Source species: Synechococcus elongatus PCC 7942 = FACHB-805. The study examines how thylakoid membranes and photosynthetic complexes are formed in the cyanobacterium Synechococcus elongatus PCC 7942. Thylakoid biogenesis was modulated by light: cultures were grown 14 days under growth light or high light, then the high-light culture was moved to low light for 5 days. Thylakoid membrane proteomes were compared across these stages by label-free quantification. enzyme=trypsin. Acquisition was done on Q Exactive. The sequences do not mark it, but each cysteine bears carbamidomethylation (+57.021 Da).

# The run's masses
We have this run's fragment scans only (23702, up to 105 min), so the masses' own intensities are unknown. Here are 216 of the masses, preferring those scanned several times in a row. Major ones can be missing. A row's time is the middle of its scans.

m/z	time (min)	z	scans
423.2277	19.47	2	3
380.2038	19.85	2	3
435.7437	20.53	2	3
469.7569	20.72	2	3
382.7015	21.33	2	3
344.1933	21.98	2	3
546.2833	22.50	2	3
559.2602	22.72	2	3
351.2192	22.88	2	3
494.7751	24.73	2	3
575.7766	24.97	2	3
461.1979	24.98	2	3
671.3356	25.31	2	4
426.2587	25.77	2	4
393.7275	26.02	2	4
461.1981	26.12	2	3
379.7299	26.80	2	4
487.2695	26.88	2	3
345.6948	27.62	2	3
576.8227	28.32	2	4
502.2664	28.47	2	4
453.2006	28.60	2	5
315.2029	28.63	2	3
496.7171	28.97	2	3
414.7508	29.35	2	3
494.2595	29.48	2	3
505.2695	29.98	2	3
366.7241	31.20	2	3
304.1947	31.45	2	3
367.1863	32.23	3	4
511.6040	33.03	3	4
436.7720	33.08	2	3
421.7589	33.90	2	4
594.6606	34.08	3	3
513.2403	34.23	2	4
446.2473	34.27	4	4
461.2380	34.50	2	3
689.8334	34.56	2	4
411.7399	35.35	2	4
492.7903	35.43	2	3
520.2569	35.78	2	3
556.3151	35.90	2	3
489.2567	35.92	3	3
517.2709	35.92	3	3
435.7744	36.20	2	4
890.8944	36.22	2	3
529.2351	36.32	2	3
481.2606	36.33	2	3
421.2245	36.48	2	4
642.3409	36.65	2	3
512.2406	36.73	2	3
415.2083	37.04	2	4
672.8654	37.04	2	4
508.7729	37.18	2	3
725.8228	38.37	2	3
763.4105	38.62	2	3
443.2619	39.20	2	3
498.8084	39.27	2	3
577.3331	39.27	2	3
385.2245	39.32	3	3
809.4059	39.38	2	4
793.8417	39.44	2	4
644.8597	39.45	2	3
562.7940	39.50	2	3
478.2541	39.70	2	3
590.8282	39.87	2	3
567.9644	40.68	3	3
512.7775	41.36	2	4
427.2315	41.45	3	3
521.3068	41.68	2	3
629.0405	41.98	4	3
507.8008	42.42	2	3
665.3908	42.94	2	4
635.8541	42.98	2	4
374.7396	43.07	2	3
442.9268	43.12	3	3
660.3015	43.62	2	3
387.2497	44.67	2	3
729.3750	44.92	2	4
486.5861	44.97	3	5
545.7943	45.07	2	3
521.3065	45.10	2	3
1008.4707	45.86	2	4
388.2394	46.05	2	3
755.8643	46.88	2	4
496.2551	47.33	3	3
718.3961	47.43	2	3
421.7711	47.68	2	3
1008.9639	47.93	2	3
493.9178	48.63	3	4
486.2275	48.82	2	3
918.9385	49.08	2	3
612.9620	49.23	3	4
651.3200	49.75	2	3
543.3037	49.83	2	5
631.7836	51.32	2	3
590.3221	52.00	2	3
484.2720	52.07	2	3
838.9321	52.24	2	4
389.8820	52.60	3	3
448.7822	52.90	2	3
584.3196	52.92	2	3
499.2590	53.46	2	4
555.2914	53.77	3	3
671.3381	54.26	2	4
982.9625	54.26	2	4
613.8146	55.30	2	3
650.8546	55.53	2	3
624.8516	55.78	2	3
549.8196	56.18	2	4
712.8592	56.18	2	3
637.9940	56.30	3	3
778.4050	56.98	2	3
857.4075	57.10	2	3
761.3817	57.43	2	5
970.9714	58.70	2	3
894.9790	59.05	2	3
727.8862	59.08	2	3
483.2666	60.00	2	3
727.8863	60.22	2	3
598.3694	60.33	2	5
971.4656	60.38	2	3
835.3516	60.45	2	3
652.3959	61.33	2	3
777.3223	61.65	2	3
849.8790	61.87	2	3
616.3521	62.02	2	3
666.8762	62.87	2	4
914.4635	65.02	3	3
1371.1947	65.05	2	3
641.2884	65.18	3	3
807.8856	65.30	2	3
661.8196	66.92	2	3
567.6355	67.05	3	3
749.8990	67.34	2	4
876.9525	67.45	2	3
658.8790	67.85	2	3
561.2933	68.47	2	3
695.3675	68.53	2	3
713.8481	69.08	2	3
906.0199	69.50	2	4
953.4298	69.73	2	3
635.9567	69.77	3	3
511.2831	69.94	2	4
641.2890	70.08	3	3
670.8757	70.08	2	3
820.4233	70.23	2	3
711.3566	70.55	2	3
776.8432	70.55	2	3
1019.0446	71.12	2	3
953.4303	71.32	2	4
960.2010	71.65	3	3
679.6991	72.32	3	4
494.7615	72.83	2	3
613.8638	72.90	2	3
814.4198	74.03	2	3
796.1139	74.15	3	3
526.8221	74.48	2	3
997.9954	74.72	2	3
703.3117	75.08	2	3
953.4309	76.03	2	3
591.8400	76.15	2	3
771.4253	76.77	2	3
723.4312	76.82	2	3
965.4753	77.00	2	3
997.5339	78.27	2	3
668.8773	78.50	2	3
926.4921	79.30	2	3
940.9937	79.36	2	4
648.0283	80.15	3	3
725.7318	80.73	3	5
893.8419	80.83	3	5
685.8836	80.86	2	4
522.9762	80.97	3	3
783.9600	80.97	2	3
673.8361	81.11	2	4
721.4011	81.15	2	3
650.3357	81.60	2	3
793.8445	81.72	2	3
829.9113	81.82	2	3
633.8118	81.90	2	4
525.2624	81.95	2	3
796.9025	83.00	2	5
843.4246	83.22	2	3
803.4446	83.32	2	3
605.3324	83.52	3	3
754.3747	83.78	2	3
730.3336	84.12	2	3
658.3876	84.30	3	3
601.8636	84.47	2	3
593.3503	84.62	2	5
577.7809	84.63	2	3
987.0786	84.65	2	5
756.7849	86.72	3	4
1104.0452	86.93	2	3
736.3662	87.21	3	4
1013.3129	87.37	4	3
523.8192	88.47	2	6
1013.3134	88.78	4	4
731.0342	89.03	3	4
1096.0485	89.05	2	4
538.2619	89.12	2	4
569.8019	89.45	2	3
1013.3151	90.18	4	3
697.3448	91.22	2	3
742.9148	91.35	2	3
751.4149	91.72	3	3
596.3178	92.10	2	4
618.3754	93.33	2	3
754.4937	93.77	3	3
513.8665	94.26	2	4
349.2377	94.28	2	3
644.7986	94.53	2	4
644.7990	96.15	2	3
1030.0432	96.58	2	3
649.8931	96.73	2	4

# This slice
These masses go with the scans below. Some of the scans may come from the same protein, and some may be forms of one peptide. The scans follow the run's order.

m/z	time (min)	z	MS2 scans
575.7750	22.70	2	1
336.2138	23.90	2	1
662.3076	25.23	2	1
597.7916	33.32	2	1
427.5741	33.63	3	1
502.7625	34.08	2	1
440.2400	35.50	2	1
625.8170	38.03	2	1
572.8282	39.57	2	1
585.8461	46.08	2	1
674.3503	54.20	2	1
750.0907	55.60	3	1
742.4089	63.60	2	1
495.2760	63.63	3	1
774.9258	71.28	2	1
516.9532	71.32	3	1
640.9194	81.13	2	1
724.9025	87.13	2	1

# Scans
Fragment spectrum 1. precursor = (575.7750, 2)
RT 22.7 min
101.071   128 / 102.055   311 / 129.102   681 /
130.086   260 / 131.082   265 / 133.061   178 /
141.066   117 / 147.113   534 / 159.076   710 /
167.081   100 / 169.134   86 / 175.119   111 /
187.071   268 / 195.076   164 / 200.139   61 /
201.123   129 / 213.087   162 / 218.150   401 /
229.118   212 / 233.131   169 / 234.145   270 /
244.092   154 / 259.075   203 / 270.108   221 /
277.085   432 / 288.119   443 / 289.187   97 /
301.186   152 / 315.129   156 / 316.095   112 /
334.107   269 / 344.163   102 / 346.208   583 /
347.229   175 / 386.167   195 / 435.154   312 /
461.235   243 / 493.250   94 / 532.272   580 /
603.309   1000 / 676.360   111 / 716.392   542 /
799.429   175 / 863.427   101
Peak annotations:
ion	m/z
y1 +K	147.113
y2 +A	218.150
y3 +A	289.187
y4 +G	346.208
y5 +D	461.235
y6 +A	532.272
y7 +A	603.309
y8 +I	716.392
y9 +M(+15.99)	863.427
b2 +TG	159.076
b3 +E	288.119
b4 +M(+15.99)	435.154
y1-H2O	129.102
y1-NH3	130.086
y2-H2O	200.139
y2-NH3	201.123
y9-CH4SO	799.429
b2-H2O	141.066
b3-H2O	270.108
a2	131.082
int(GE)	187.071
int(ADG)	244.092
int(EM(+15.99)-H2O)	259.075
int(EM(+15.99))	277.085
int(AADG)	315.129
int(GEM(+15.99)-H2O)	316.095
int(GEM(+15.99))	334.107
Imm-E	102.055
Top hit: TGEM(+15.99)IAADGAAK
Estimated probability: 0.99
Source protein: Iron deficiency-induced protein A (idiA, Q31L64)

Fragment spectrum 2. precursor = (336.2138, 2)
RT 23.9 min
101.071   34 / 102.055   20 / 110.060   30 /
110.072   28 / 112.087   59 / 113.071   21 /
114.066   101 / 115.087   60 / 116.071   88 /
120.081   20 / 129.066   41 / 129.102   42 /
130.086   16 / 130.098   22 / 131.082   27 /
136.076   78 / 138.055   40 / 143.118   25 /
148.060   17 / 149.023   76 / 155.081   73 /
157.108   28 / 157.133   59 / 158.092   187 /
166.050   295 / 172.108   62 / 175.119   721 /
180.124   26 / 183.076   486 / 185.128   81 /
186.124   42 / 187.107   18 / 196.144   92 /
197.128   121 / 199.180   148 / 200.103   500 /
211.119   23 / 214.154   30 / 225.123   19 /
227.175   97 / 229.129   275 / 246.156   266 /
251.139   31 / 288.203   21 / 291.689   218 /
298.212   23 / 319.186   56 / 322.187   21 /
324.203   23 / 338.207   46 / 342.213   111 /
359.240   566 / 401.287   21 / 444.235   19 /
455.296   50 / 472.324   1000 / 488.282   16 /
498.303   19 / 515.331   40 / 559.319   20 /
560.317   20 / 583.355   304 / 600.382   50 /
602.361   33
Peak annotations:
ion	m/z
y1 +R	175.119
y2 +L	288.203
y3 +A	359.240
y4 +L	472.324
y6 +AG	600.382
b3 +AAG	200.103
y1-H2O	157.108
y1-NH3	158.092
y3-NH3	342.213
y4-NH3	455.296
y6-NH3	583.355
a2	115.087
a3	172.108
int(AG-CO)	101.071
int(AG)	129.066
int(LA-CO)	157.133
int(LA)	185.128
int(LAL)	298.212
Imm-R-NH3	112.087
Top hit: AAGLALR
Estimated probability: 0.75
Source protein: Permease protein of oligopeptide ABC (Synpcc7942_0822, Q31Q15), if the peptide is right

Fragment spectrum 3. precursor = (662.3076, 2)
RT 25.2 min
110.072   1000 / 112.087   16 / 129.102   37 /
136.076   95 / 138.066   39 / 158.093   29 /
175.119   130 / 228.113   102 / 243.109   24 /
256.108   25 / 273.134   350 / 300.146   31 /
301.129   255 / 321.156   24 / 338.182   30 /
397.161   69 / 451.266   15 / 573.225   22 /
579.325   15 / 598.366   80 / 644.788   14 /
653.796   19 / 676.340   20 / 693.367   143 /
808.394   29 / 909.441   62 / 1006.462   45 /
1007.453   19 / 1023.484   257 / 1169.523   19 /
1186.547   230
Peak annotations:
ion	m/z
y1 +R	175.119
y2 +Y	338.182
y3 +I	451.266
y4 +Q	579.325
y5 +N	693.367
y6 +D	808.394
y7 +T	909.441
y8 +N	1023.484
y9 +Y	1186.547
b2 +HY	301.129
y1-NH3	158.093
y2-NH3	321.156
y5-NH3	676.340
y8-NH3	1006.462
y9-NH3	1169.523
b3-H2O	397.161
a2	273.134
prec-NH3++	653.796
int(NQ)	243.109
Imm-H	110.072
Imm-R-NH3	112.087
Imm-Y	136.076
Top hit: HYNTDNQIYR
Estimated probability: 0.99
Source protein: Iron deficiency-induced protein A (idiA, Q31L64)

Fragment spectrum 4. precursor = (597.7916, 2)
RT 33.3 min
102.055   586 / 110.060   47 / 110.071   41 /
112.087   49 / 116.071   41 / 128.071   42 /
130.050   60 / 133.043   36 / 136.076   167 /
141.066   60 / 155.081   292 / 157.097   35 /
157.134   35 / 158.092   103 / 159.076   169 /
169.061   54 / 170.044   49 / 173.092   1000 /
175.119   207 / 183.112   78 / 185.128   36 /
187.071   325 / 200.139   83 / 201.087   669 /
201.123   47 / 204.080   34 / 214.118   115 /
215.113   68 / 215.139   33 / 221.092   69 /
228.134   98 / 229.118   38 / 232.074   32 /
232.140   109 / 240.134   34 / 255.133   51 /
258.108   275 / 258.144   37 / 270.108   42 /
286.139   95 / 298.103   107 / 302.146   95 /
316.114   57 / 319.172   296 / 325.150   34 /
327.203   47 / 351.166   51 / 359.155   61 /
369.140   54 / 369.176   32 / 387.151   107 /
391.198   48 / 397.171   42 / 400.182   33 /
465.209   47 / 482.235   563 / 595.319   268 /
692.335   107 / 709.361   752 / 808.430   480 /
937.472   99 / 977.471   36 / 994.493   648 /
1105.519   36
Peak annotations:
ion	m/z
y1 +R	175.119
y2 +G	232.140
y3 +S	319.172
y4 +Y	482.235
y5 +L	595.319
y6 +N	709.361
y7 +V	808.430
y8 +E	937.472
y9 +G	994.493
b2 +AE	201.087
b3 +G	258.108
b4 +E	387.151
y1-NH3	158.092
y2-NH3	215.113
y3-NH3	302.146
y4-NH3	465.209
y6-NH3	692.335
y9-NH3	977.471
y10-H2O	1105.519
b4-H2O	369.140
a2	173.092
a4	359.155
int(EG-CO)	159.076
int(EG-H2O)	169.061
int(EG)	187.071
int(NL-CO)	200.139
int(EV-CO)	201.123
int(VN)	214.118
int(NL)	228.134
int(EV)	229.118
int(GEV)	286.139
int(EGE-H2O)	298.103
int(EGE)	316.114
int(VNL)	327.203
int(NLY)	391.198
int(GEVN)	400.182
Imm-E	102.055
Imm-R-NH3	112.087
Imm-Y	136.076
Top hit: AEGEVNLYSGR
Estimated probability: 0.99
Source protein: Iron deficiency-induced protein A (idiA, Q31L64)

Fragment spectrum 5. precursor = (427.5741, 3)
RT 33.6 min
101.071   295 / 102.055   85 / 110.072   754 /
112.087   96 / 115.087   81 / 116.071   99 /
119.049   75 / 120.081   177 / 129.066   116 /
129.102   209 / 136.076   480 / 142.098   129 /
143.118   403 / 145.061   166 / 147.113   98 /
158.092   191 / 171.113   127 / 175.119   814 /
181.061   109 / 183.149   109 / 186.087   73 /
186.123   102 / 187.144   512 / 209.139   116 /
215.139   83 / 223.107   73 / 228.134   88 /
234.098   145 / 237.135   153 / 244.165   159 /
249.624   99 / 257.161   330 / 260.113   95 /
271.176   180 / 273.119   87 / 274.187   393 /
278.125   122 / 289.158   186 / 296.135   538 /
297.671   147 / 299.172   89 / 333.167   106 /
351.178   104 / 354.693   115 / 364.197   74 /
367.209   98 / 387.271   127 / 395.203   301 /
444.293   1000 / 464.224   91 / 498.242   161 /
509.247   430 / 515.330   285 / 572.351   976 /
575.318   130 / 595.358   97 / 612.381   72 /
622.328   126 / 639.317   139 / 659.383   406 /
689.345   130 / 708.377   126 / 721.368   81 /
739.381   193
Peak annotations:
ion	m/z
y1 +R	175.119
y2 +V	274.187
y3 +I	387.271
y4 +G	444.293
y5 +A	515.330
y6 +G	572.351
y7 +S	659.383
b3 +GTH	296.135
b4 +V	395.203
b5 +N	509.247
b6 +I	622.328
y1-NH3	158.092
y2-NH3	257.161
b3-H2O	278.125
a4	367.209
int(GA-CO)	101.071
int(GA)	129.066
int(GI-CO)	143.118
int(SG)	145.061
int(GI)	171.113
int(GAG)	186.087
int(HV-CO)	209.139
int(NI)	228.134
int(HV)	237.135
int(SGAG)	273.119
int(GAGI)	299.172
int(HVN)	351.178
Imm-H	110.072
Imm-R-NH3	112.087
Top hit: GTHVNISGAGIVR
Estimated probability: 0.99
Source protein: Iron deficiency-induced protein A (idiA, Q31L64)

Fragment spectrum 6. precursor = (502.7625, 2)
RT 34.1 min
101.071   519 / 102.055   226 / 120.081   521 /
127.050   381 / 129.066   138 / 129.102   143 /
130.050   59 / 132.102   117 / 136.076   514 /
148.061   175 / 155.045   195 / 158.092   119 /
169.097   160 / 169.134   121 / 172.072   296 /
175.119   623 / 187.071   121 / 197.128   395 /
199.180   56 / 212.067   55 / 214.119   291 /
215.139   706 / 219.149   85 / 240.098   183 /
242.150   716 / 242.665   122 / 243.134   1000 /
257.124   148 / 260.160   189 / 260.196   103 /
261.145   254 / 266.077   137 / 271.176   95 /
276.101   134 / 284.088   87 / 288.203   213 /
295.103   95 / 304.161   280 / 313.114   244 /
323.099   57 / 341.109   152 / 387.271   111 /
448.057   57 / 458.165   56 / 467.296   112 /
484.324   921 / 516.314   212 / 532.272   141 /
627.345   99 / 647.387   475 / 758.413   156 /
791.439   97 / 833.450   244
Peak annotations:
ion	m/z
y1 +R	175.119
y2 +L	288.203
y3 +V	387.271
y4 +P	484.324
y4++	242.665
y5 +Y	647.387
y7 +GE	833.450
b2 +GN	172.072
y1-NH3	158.092
y2-NH3	271.176
y4-NH3	467.296
y6-H2O	758.413
b2-NH3	155.045
b3-NH3	212.067
b4-NH3	341.109
Imm-E	102.055
Imm-Y	136.076
Top hit: GNGEYPVLR
Estimated probability: 0.98
Source protein: Iron deficiency-induced protein A (idiA, Q31L64)

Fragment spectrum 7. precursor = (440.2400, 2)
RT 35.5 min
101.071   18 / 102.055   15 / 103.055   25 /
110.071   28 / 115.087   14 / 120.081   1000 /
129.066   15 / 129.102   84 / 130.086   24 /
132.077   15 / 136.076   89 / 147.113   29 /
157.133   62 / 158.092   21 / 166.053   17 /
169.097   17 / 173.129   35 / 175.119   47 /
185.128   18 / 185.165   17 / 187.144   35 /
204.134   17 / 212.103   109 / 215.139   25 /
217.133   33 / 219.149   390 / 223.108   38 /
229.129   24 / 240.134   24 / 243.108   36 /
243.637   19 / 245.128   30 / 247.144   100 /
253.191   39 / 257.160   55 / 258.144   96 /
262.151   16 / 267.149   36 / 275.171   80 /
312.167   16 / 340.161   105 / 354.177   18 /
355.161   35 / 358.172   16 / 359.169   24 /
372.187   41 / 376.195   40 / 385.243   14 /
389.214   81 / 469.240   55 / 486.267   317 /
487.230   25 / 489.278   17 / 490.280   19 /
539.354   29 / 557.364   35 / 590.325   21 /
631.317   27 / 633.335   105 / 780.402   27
Peak annotations:
ion	m/z
y1 +K	147.113
y2 +Q	275.171
y3 +N	389.214
y4 +P	486.267
y4++	243.637
y5 +F	633.335
y6 +F	780.402
b2 +VF	247.144
y1-H2O	129.102
y1-NH3	130.086
y2-H2O	257.160
y2-NH3	258.144
y3-NH3	372.187
y4-NH3	469.240
a2	219.149
int(PN)	212.103
int(FP-CO)	217.133
int(NQ)	243.108
int(FP)	245.128
int(PNQ)	340.161
int(FPN)	359.169
int(FPNQ)	487.230
Imm-Q	101.071
Imm-F	120.081
Top hit: VFFPNQK
Estimated probability: 0.99
Source protein: Iron deficiency-induced protein A (idiA, Q31L64)

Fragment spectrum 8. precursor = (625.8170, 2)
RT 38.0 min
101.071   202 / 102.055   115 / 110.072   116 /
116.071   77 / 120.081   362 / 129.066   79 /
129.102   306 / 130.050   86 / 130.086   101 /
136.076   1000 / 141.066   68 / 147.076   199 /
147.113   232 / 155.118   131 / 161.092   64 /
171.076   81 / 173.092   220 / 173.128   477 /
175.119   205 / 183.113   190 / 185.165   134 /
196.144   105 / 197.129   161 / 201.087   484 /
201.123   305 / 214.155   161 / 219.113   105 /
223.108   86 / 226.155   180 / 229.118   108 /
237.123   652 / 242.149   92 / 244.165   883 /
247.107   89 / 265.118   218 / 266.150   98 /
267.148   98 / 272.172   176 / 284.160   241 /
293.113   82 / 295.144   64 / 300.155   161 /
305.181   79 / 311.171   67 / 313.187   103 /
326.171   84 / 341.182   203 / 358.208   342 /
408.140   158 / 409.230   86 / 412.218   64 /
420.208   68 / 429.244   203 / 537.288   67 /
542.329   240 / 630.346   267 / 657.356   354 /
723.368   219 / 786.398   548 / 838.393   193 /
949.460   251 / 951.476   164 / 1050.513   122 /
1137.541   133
Peak annotations:
ion	m/z
y1 +K	147.113
y2 +P	244.165
y3 +N	358.208
y4 +A	429.244
y5 +L	542.329
y6 +D	657.356
y7 +E	786.398
y8 +Y	949.460
y9 +T	1050.513
y10 +S	1137.541
b2 +LS	201.123
y1-H2O	129.102
y1-NH3	130.086
y2-H2O	226.155
y3-NH3	341.182
y4-NH3	412.218
b2-H2O	183.113
b3-H2O	284.160
a2	173.128
int(DL)	229.118
int(TY-CO)	237.123
int(TY-H2O)	247.107
int(TY)	265.118
int(YE)	293.113
int(DLA)	300.155
int(YED)	408.140
Imm-E	102.055
Imm-Y	136.076
Top hit: LSTYEDLANPK
Estimated probability: 0.99
Source protein: Iron deficiency-induced protein A (idiA, Q31L64)

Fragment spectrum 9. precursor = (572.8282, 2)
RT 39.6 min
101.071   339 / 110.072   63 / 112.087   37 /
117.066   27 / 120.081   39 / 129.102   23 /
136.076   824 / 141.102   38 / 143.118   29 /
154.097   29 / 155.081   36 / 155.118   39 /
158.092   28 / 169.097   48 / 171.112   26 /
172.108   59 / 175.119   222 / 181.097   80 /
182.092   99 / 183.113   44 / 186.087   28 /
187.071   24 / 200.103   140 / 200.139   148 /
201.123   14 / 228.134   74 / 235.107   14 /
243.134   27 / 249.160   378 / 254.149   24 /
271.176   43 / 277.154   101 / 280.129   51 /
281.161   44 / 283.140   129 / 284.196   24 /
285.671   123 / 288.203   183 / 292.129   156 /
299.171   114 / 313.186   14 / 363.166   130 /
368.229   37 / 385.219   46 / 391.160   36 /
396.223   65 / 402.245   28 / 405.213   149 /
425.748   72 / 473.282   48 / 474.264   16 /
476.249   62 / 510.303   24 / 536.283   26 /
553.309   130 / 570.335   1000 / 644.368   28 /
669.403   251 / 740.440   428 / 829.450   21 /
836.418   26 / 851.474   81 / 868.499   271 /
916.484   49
Peak annotations:
ion	m/z
y1 +R	175.119
y2 +L	288.203
y3 +N	402.245
y4 +A	473.282
y5 +P	570.335
y5++	285.671
y6 +V	669.403
y7 +A	740.440
y8 +Q	868.499
b2 +LY	277.154
b3 +Q	405.213
b4 +A	476.249
y1-NH3	158.092
y2-NH3	271.176
y3-NH3	385.219
y5-NH3	553.309
y8-NH3	851.474
a2	249.160
int(PA-CO)	141.102
int(AV-CO)	143.118
int(PA)	169.097
int(AV)	171.112
int(QA-CO)	172.108
int(AN)	186.087
int(QA)	200.103
int(PAN)	283.140
int(YQ)	292.129
int(QAV)	299.171
int(YQA)	363.166
int(QAVP)	396.223
Imm-Q	101.071
Imm-R-NH3	112.087
Imm-Y	136.076
Top hit: LYQAVPANLR
Estimated probability: 0.99
Source protein: Iron deficiency-induced protein A (idiA, Q31L64)
Looks chimeric with: NLSNAGIADIR, charge 2, m/z 572.31; its peaks: b2 228.134, y4 474.264, y6 644.368, y8 829.450, y9 916.484

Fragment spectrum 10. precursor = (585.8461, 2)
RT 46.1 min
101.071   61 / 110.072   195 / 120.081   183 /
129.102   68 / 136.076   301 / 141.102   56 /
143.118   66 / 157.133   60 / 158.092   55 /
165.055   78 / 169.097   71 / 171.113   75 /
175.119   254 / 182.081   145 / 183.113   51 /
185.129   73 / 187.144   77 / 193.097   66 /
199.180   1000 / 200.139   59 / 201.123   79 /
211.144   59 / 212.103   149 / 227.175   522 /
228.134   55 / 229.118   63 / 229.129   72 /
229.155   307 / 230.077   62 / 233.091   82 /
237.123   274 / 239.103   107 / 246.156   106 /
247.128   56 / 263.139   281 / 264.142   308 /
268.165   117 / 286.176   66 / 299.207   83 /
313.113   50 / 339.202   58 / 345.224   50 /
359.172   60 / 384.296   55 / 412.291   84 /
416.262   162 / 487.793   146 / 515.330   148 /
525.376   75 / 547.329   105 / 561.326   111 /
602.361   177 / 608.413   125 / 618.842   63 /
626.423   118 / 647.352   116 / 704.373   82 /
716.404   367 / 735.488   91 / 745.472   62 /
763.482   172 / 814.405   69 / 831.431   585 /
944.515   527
Peak annotations:
ion	m/z
y1 +R	175.119
y2 +A	246.156
y3 +V	345.224
y4 +A	416.262
y5 +V	515.330
y6 +S	602.361
y7 +N	716.404
y8 +D	831.431
y9 +I	944.515
b2 +LL	227.175
y1-NH3	158.092
y2-NH3	229.129
y8-NH3	814.405
a2	199.180
int(VA-CO)	143.118
int(VA)	171.113
int(ID-CO)	201.123
int(ID)	229.118
int(DN)	230.077
Top hit: LLIDNSVAVAR
Estimated probability: 0.99
Source protein: K+-dependent Na+/Ca+ exchanger related-protein (Synpcc7942_0242, Q31RP5)

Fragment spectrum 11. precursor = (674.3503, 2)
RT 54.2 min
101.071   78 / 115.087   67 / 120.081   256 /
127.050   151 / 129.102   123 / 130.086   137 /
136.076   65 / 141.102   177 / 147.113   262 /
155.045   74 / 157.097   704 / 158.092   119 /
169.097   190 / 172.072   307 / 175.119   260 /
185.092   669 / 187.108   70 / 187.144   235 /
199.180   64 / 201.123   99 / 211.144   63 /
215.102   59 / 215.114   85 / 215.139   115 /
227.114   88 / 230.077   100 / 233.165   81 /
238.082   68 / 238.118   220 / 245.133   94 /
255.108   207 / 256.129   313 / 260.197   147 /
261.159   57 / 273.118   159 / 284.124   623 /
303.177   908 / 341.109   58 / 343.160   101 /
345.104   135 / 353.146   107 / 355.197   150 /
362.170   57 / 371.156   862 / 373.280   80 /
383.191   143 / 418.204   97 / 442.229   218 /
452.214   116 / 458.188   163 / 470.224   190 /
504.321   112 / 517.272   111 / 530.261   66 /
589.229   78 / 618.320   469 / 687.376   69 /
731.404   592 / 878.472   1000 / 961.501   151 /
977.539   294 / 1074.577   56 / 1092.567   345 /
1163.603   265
Peak annotations:
ion	m/z
y1 +R	175.119
y3 +AG	303.177
y4 +D	418.204
y5 +V	517.272
y6 +T	618.320
y7 +I	731.404
y8 +F	878.472
y9 +V	977.539
y10 +D	1092.567
y11 +A	1163.603
b2 +SP	185.092
b3 +A	256.129
b4 +D	371.156
b5 +V	470.224
y1-NH3	158.092
y2-NH3	215.114
b3-H2O	238.118
b4-H2O	353.146
b5-H2O	452.214
a2	157.097
a4	343.160
a5	442.229
int(PA-CO)	141.102
int(PA)	169.097
int(DV-CO)	187.108
int(IT-CO)	187.144
int(TV)	201.123
int(DV)	215.102
int(IT)	215.139
int(FI-CO)	233.165
int(FI)	261.159
int(PAD)	284.124
int(DVF)	362.170
int(PADV)	383.191
int(PADVF)	530.261
Imm-F	120.081
Top hit: SPADVFITVDAGR
Estimated probability: 0.99
Source protein: Iron deficiency-induced protein A (idiA, Q31L64)

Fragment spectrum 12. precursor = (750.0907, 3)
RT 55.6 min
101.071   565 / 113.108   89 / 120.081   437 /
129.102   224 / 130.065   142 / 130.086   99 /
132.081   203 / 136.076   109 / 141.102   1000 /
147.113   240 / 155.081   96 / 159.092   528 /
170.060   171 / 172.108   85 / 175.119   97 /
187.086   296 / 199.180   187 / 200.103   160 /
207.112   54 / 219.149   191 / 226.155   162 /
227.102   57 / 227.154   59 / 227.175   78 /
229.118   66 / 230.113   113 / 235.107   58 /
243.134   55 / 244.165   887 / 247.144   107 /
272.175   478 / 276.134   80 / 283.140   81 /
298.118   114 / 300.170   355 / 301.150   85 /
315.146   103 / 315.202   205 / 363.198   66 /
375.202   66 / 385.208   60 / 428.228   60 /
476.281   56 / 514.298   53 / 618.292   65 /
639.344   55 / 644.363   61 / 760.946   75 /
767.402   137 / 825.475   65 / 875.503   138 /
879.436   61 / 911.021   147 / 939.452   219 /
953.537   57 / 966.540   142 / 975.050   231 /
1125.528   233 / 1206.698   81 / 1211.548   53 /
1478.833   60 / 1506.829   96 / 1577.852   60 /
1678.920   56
Peak annotations:
ion	m/z
y1 +K	147.113
y2 +P	244.165
y3 +A	315.202
y5 +AQ	514.298
y9	953.537
y14++	760.946
y16++ +TQ	875.503
y17++ +A	911.021
y18++ +Q	975.050
b2 +LW	300.170
b3 +Q	428.228
y1-H2O	129.102
y1-NH3	130.086
y2-H2O	226.155
y7-H2O++	363.198
y18-NH3++	966.540
a2	272.175
int(QAT-H2O)	283.140
int(QAT)	301.150
int(PLTQAQ)	639.344
Imm-Q	101.071
Imm-W	159.092
Top hit: LWQATQANLLRPLTQAQAPK
Estimated probability: 0.85
Source protein: Iron deficiency-induced protein A (idiA, Q31L64)

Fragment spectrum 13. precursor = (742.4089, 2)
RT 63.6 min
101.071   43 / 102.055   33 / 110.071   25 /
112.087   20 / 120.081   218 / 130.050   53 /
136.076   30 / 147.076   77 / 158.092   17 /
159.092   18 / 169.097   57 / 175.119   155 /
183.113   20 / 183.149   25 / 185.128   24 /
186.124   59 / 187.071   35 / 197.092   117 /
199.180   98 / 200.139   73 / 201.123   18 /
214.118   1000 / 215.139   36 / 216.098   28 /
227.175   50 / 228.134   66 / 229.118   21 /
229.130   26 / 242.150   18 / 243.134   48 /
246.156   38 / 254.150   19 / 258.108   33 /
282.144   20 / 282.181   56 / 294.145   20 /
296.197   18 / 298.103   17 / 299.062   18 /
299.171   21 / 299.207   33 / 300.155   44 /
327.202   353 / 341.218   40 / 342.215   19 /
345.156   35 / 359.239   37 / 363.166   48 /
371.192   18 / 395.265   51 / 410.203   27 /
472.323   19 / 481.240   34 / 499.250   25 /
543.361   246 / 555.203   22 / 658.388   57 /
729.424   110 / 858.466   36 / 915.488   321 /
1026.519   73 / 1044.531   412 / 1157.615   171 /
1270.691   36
Peak annotations:
ion	m/z
y1 +R	175.119
y2 +A	246.156
y3 +L	359.239
y4 +L	472.323
y5 +A	543.361
y6 +D	658.388
y7 +A	729.424
y8 +E	858.466
y9 +G	915.488
y10 +E	1044.531
y11 +I	1157.615
y12 +L	1270.691
b2 +VN	214.118
b3 +L	327.202
y1-NH3	158.092
y2-NH3	229.130
y3-NH3	342.215
y10-H2O	1026.519
b2-NH3	197.092
a2	186.124
a3	299.207
int(AL)	185.128
int(EG)	187.071
int(LI-CO)	199.180
int(NL-CO)	200.139
int(IE-CO)	215.139
int(LI)	227.175
int(NL)	228.134
int(IE)	243.134
int(GEA)	258.108
int(IEG-H2O)	282.144
int(IEG)	300.155
int(NLI)	341.218
int(ADAL)	371.192
Imm-E	102.055
Imm-R-NH3	112.087
Top hit: VNLIEGEADALLAR
Estimated probability: 0.99
Source protein: Iron deficiency-induced protein A (idiA, Q31L64)

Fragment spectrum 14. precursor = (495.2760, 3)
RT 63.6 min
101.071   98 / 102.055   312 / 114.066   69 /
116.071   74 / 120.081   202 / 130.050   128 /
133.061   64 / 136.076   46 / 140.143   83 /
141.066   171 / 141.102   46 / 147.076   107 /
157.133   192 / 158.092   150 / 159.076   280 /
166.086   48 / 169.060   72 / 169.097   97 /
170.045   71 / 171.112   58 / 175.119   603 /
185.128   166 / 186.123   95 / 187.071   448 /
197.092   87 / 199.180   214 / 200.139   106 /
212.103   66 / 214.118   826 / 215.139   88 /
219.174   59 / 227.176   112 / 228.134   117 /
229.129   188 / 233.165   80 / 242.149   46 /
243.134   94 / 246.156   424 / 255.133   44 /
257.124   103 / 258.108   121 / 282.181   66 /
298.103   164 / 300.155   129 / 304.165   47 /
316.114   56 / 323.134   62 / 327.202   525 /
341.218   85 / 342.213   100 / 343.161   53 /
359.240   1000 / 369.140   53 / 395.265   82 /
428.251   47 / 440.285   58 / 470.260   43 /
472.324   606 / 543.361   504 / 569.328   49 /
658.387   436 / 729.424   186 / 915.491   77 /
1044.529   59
The same neutral mass as scan 13, at another charge and at about the same time. The peaks in common include scan 13's y2, y3, y4, y5, y6, y7, y9 and y10.
Peak annotations:
ion	m/z
y1 +R	175.119
y2 +A	246.156
y3 +L	359.240
y4 +L	472.324
y5 +A	543.361
y6 +D	658.387
y7 +A	729.424
y9 +GE	915.491
y10 +E	1044.529
b2 +VN	214.118
b3 +L	327.202
b4 +I	440.285
b5 +E	569.328
y1-NH3	158.092
y2-NH3	229.129
y3-NH3	342.213
b2-NH3	197.092
a2	186.123
int(AL-CO)	157.133
int(EG-CO)	159.076
int(EG-H2O)	169.060
int(AL)	185.128
int(EG)	187.071
int(LI-CO)	199.180
int(NL-CO)	200.139
int(IE-CO)	215.139
int(LI)	227.176
int(NL)	228.134
int(IE)	243.134
int(GEA)	258.108
int(EGE-H2O)	298.103
int(IEG)	300.155
int(EGE)	316.114
int(NLI)	341.218
int(NLIE)	470.260
Imm-E	102.055
Top hit: VNLIEGEADALLAR
Estimated probability: 0.99
Source protein: Iron deficiency-induced protein A (idiA, Q31L64)

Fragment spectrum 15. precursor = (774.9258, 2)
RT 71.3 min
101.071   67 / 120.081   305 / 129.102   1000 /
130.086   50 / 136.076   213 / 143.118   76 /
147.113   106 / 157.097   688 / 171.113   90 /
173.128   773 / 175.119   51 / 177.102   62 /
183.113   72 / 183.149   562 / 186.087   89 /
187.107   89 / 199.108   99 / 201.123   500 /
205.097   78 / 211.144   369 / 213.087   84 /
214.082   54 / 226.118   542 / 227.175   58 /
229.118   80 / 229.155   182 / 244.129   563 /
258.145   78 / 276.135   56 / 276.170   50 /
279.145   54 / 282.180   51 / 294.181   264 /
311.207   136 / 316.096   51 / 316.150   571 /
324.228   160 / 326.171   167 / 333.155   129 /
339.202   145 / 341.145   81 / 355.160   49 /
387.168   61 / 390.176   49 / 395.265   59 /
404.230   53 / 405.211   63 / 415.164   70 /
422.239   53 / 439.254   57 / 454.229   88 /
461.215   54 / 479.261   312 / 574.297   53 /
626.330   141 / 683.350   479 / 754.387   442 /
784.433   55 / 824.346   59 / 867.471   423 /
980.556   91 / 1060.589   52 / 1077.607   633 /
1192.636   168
Peak annotations:
ion	m/z
y1 +K	147.113
y2 +F	294.181
y3 +Q	422.239
y4 +G	479.261
y5 +F	626.330
y6 +G	683.350
y7 +A	754.387
y8 +L	867.471
y9 +I	980.556
y10 +P	1077.607
y11 +D	1192.636
b2 +GV	157.097
b3 +S	244.129
y1-NH3	130.086
y2-H2O	276.170
y3-H2O	404.230
y3-NH3	405.211
y10-NH3	1060.589
b3-H2O	226.118
b4-H2O	339.202
b5-H2O	454.229
a2	129.102
int(SL-CO)	173.128
int(GF-CO)	177.102
int(SL-H2O)	183.113
int(PI-CO)	183.149
int(GQ)	186.087
int(VS)	187.107
int(SL)	201.123
int(GF)	205.097
int(PI)	211.144
int(DP)	213.087
int(IL)	227.175
int(LD)	229.118
int(QF)	276.135
int(SLD)	316.150
int(PIL)	324.228
int(LDP)	326.171
int(FGQ)	333.155
int(GFGQ)	390.176
int(PILA)	395.265
int(LDPI)	439.254
Imm-Q	101.071
Imm-F	120.081
Top hit: GVSLDPILAGFGQFK
Estimated probability: 0.99
Source protein: Iron deficiency-induced protein A (idiA, Q31L64)

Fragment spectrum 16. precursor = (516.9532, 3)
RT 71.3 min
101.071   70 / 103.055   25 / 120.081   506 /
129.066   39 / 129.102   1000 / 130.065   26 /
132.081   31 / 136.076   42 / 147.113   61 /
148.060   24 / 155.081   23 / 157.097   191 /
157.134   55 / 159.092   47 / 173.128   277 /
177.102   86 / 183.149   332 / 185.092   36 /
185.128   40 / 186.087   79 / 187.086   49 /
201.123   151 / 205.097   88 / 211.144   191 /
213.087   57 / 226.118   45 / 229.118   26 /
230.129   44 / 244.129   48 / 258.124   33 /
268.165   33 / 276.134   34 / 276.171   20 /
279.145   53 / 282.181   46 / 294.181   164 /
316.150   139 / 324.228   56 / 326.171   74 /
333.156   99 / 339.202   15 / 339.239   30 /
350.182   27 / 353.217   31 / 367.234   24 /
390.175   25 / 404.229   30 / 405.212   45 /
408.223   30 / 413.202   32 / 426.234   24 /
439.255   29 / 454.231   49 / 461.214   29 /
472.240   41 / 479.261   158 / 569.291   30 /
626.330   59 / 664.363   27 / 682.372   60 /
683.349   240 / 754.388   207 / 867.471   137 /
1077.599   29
The same neutral mass as scan 15, at another charge and at about the same time. The peaks in common include that scan's y1, y2, y4, y5, y6, y7, y8 and y10.
Peak annotations:
ion	m/z
y1 +K	147.113
y2 +F	294.181
y4 +GQ	479.261
y5 +F	626.330
y6 +G	683.349
y7 +A	754.388
y8 +L	867.471
y10 +PI	1077.599
b2 +GV	157.097
b3 +S	244.129
b5 +LD	472.240
b6 +P	569.291
b7 +I	682.372
y2-H2O	276.171
y3-H2O	404.229
y3-NH3	405.212
b3-H2O	226.118
b4-H2O	339.202
b5-H2O	454.231
b7-H2O	664.363
a2	129.102
int(AG)	129.066
int(LA-CO)	157.134
int(SL-CO)	173.128
int(GF-CO)	177.102
int(PI-CO)	183.149
int(DP-CO)	185.092
int(LA)	185.128
int(GQ)	186.087
int(SL)	201.123
int(GF)	205.097
int(PI)	211.144
int(DP)	213.087
int(LD)	229.118
int(QF)	276.134
int(SLD)	316.150
int(PIL)	324.228
int(LDP)	326.171
int(FGQ)	333.156
int(GFGQ)	390.175
int(SLDP)	413.202
int(LDPI)	439.255
Imm-Q	101.071
Imm-F	120.081
Top hit: GVSLDPILAGFGQFK
Estimated probability: 0.99
Source protein: Iron deficiency-induced protein A (idiA, Q31L64)

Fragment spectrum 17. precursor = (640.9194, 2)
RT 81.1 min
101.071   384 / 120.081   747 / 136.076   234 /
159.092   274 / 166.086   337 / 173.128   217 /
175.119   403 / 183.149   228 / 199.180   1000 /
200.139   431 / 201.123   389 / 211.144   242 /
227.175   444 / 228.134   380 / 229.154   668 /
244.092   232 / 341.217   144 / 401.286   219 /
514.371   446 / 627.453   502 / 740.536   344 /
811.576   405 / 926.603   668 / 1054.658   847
Peak annotations:
ion	m/z
y1 +R	175.119
y3 +LL	401.286
y4 +L	514.371
y5 +L	627.453
y6 +L	740.536
y7 +A	811.576
y8 +D	926.603
y9 +Q	1054.658
b2 +LL	227.175
a2	199.180
int(QD)	244.092
Imm-Q	101.071
Top hit: LLQDALLLLLR
Estimated probability: 0.99
Source protein: Uncharacterized protein (Synpcc7942_1183, Q31P06)

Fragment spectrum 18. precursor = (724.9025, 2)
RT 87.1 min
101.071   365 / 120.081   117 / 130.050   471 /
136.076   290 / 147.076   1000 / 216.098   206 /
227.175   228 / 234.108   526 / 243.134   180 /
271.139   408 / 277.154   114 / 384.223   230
Peak annotations:
ion	m/z
y1 +Q	147.076
y2 +S	234.108
b3 +AAQ	271.139
b4 +L	384.223
y1-NH3	130.050
y2-H2O	216.098
int(LL)	227.175
int(LE)	243.134
int(YL)	277.154
Imm-Q	101.071
Imm-Y	136.076
Top hit: AAQLLLEYLLSSQ
Estimated probability: 0.80
Source protein: Iron deficiency-induced protein A (idiA, Q31L64), if the peptide is right

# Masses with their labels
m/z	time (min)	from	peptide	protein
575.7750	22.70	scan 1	TGEM(+15.99)IAADGAAK	idiA
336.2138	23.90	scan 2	AAGLALR (uncertain)	Permease protein of oligopeptide ABC (Q31Q15), if the peptide is right
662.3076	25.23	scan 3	HYNTDNQIYR	idiA
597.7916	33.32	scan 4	AEGEVNLYSGR	idiA
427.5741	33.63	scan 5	GTHVNISGAGIVR	idiA
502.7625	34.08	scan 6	GNGEYPVLR	idiA
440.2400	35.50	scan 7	VFFPNQK	idiA
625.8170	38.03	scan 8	LSTYEDLANPK	idiA
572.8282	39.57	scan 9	LYQAVPANLR	idiA
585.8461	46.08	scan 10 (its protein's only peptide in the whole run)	LLIDNSVAVAR	K+-dependent Na+/Ca+ exchanger related-protein (Q31RP5) (rests on one peptide)
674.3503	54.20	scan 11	SPADVFITVDAGR	idiA
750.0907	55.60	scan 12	LWQATQANLLRPLTQAQAPK	idiA
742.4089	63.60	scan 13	VNLIEGEADALLAR	idiA
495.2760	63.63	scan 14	VNLIEGEADALLAR	idiA
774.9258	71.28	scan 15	GVSLDPILAGFGQFK	idiA
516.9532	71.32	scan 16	GVSLDPILAGFGQFK	idiA
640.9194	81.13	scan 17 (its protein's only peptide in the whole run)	LLQDALLLLLR	Uncharacterized protein (Q31P06) (rests on one peptide)
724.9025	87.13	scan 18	AAQLLLEYLLSSQ (uncertain)	idiA, if the peptide is right

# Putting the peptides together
- Scans 1, 3, 4, 5, 6, 7, 8, 9, 11, 12, 13, 14, 15 and 16: 12 peptides of Iron deficiency-induced protein A (idiA, Q31L64). These scans cover residues 37-57, 67-80, 88-130, 158-168, 187-198, 260-266, 269-281 and 308-331 of its 357 residues. Scan 18 may belong here too.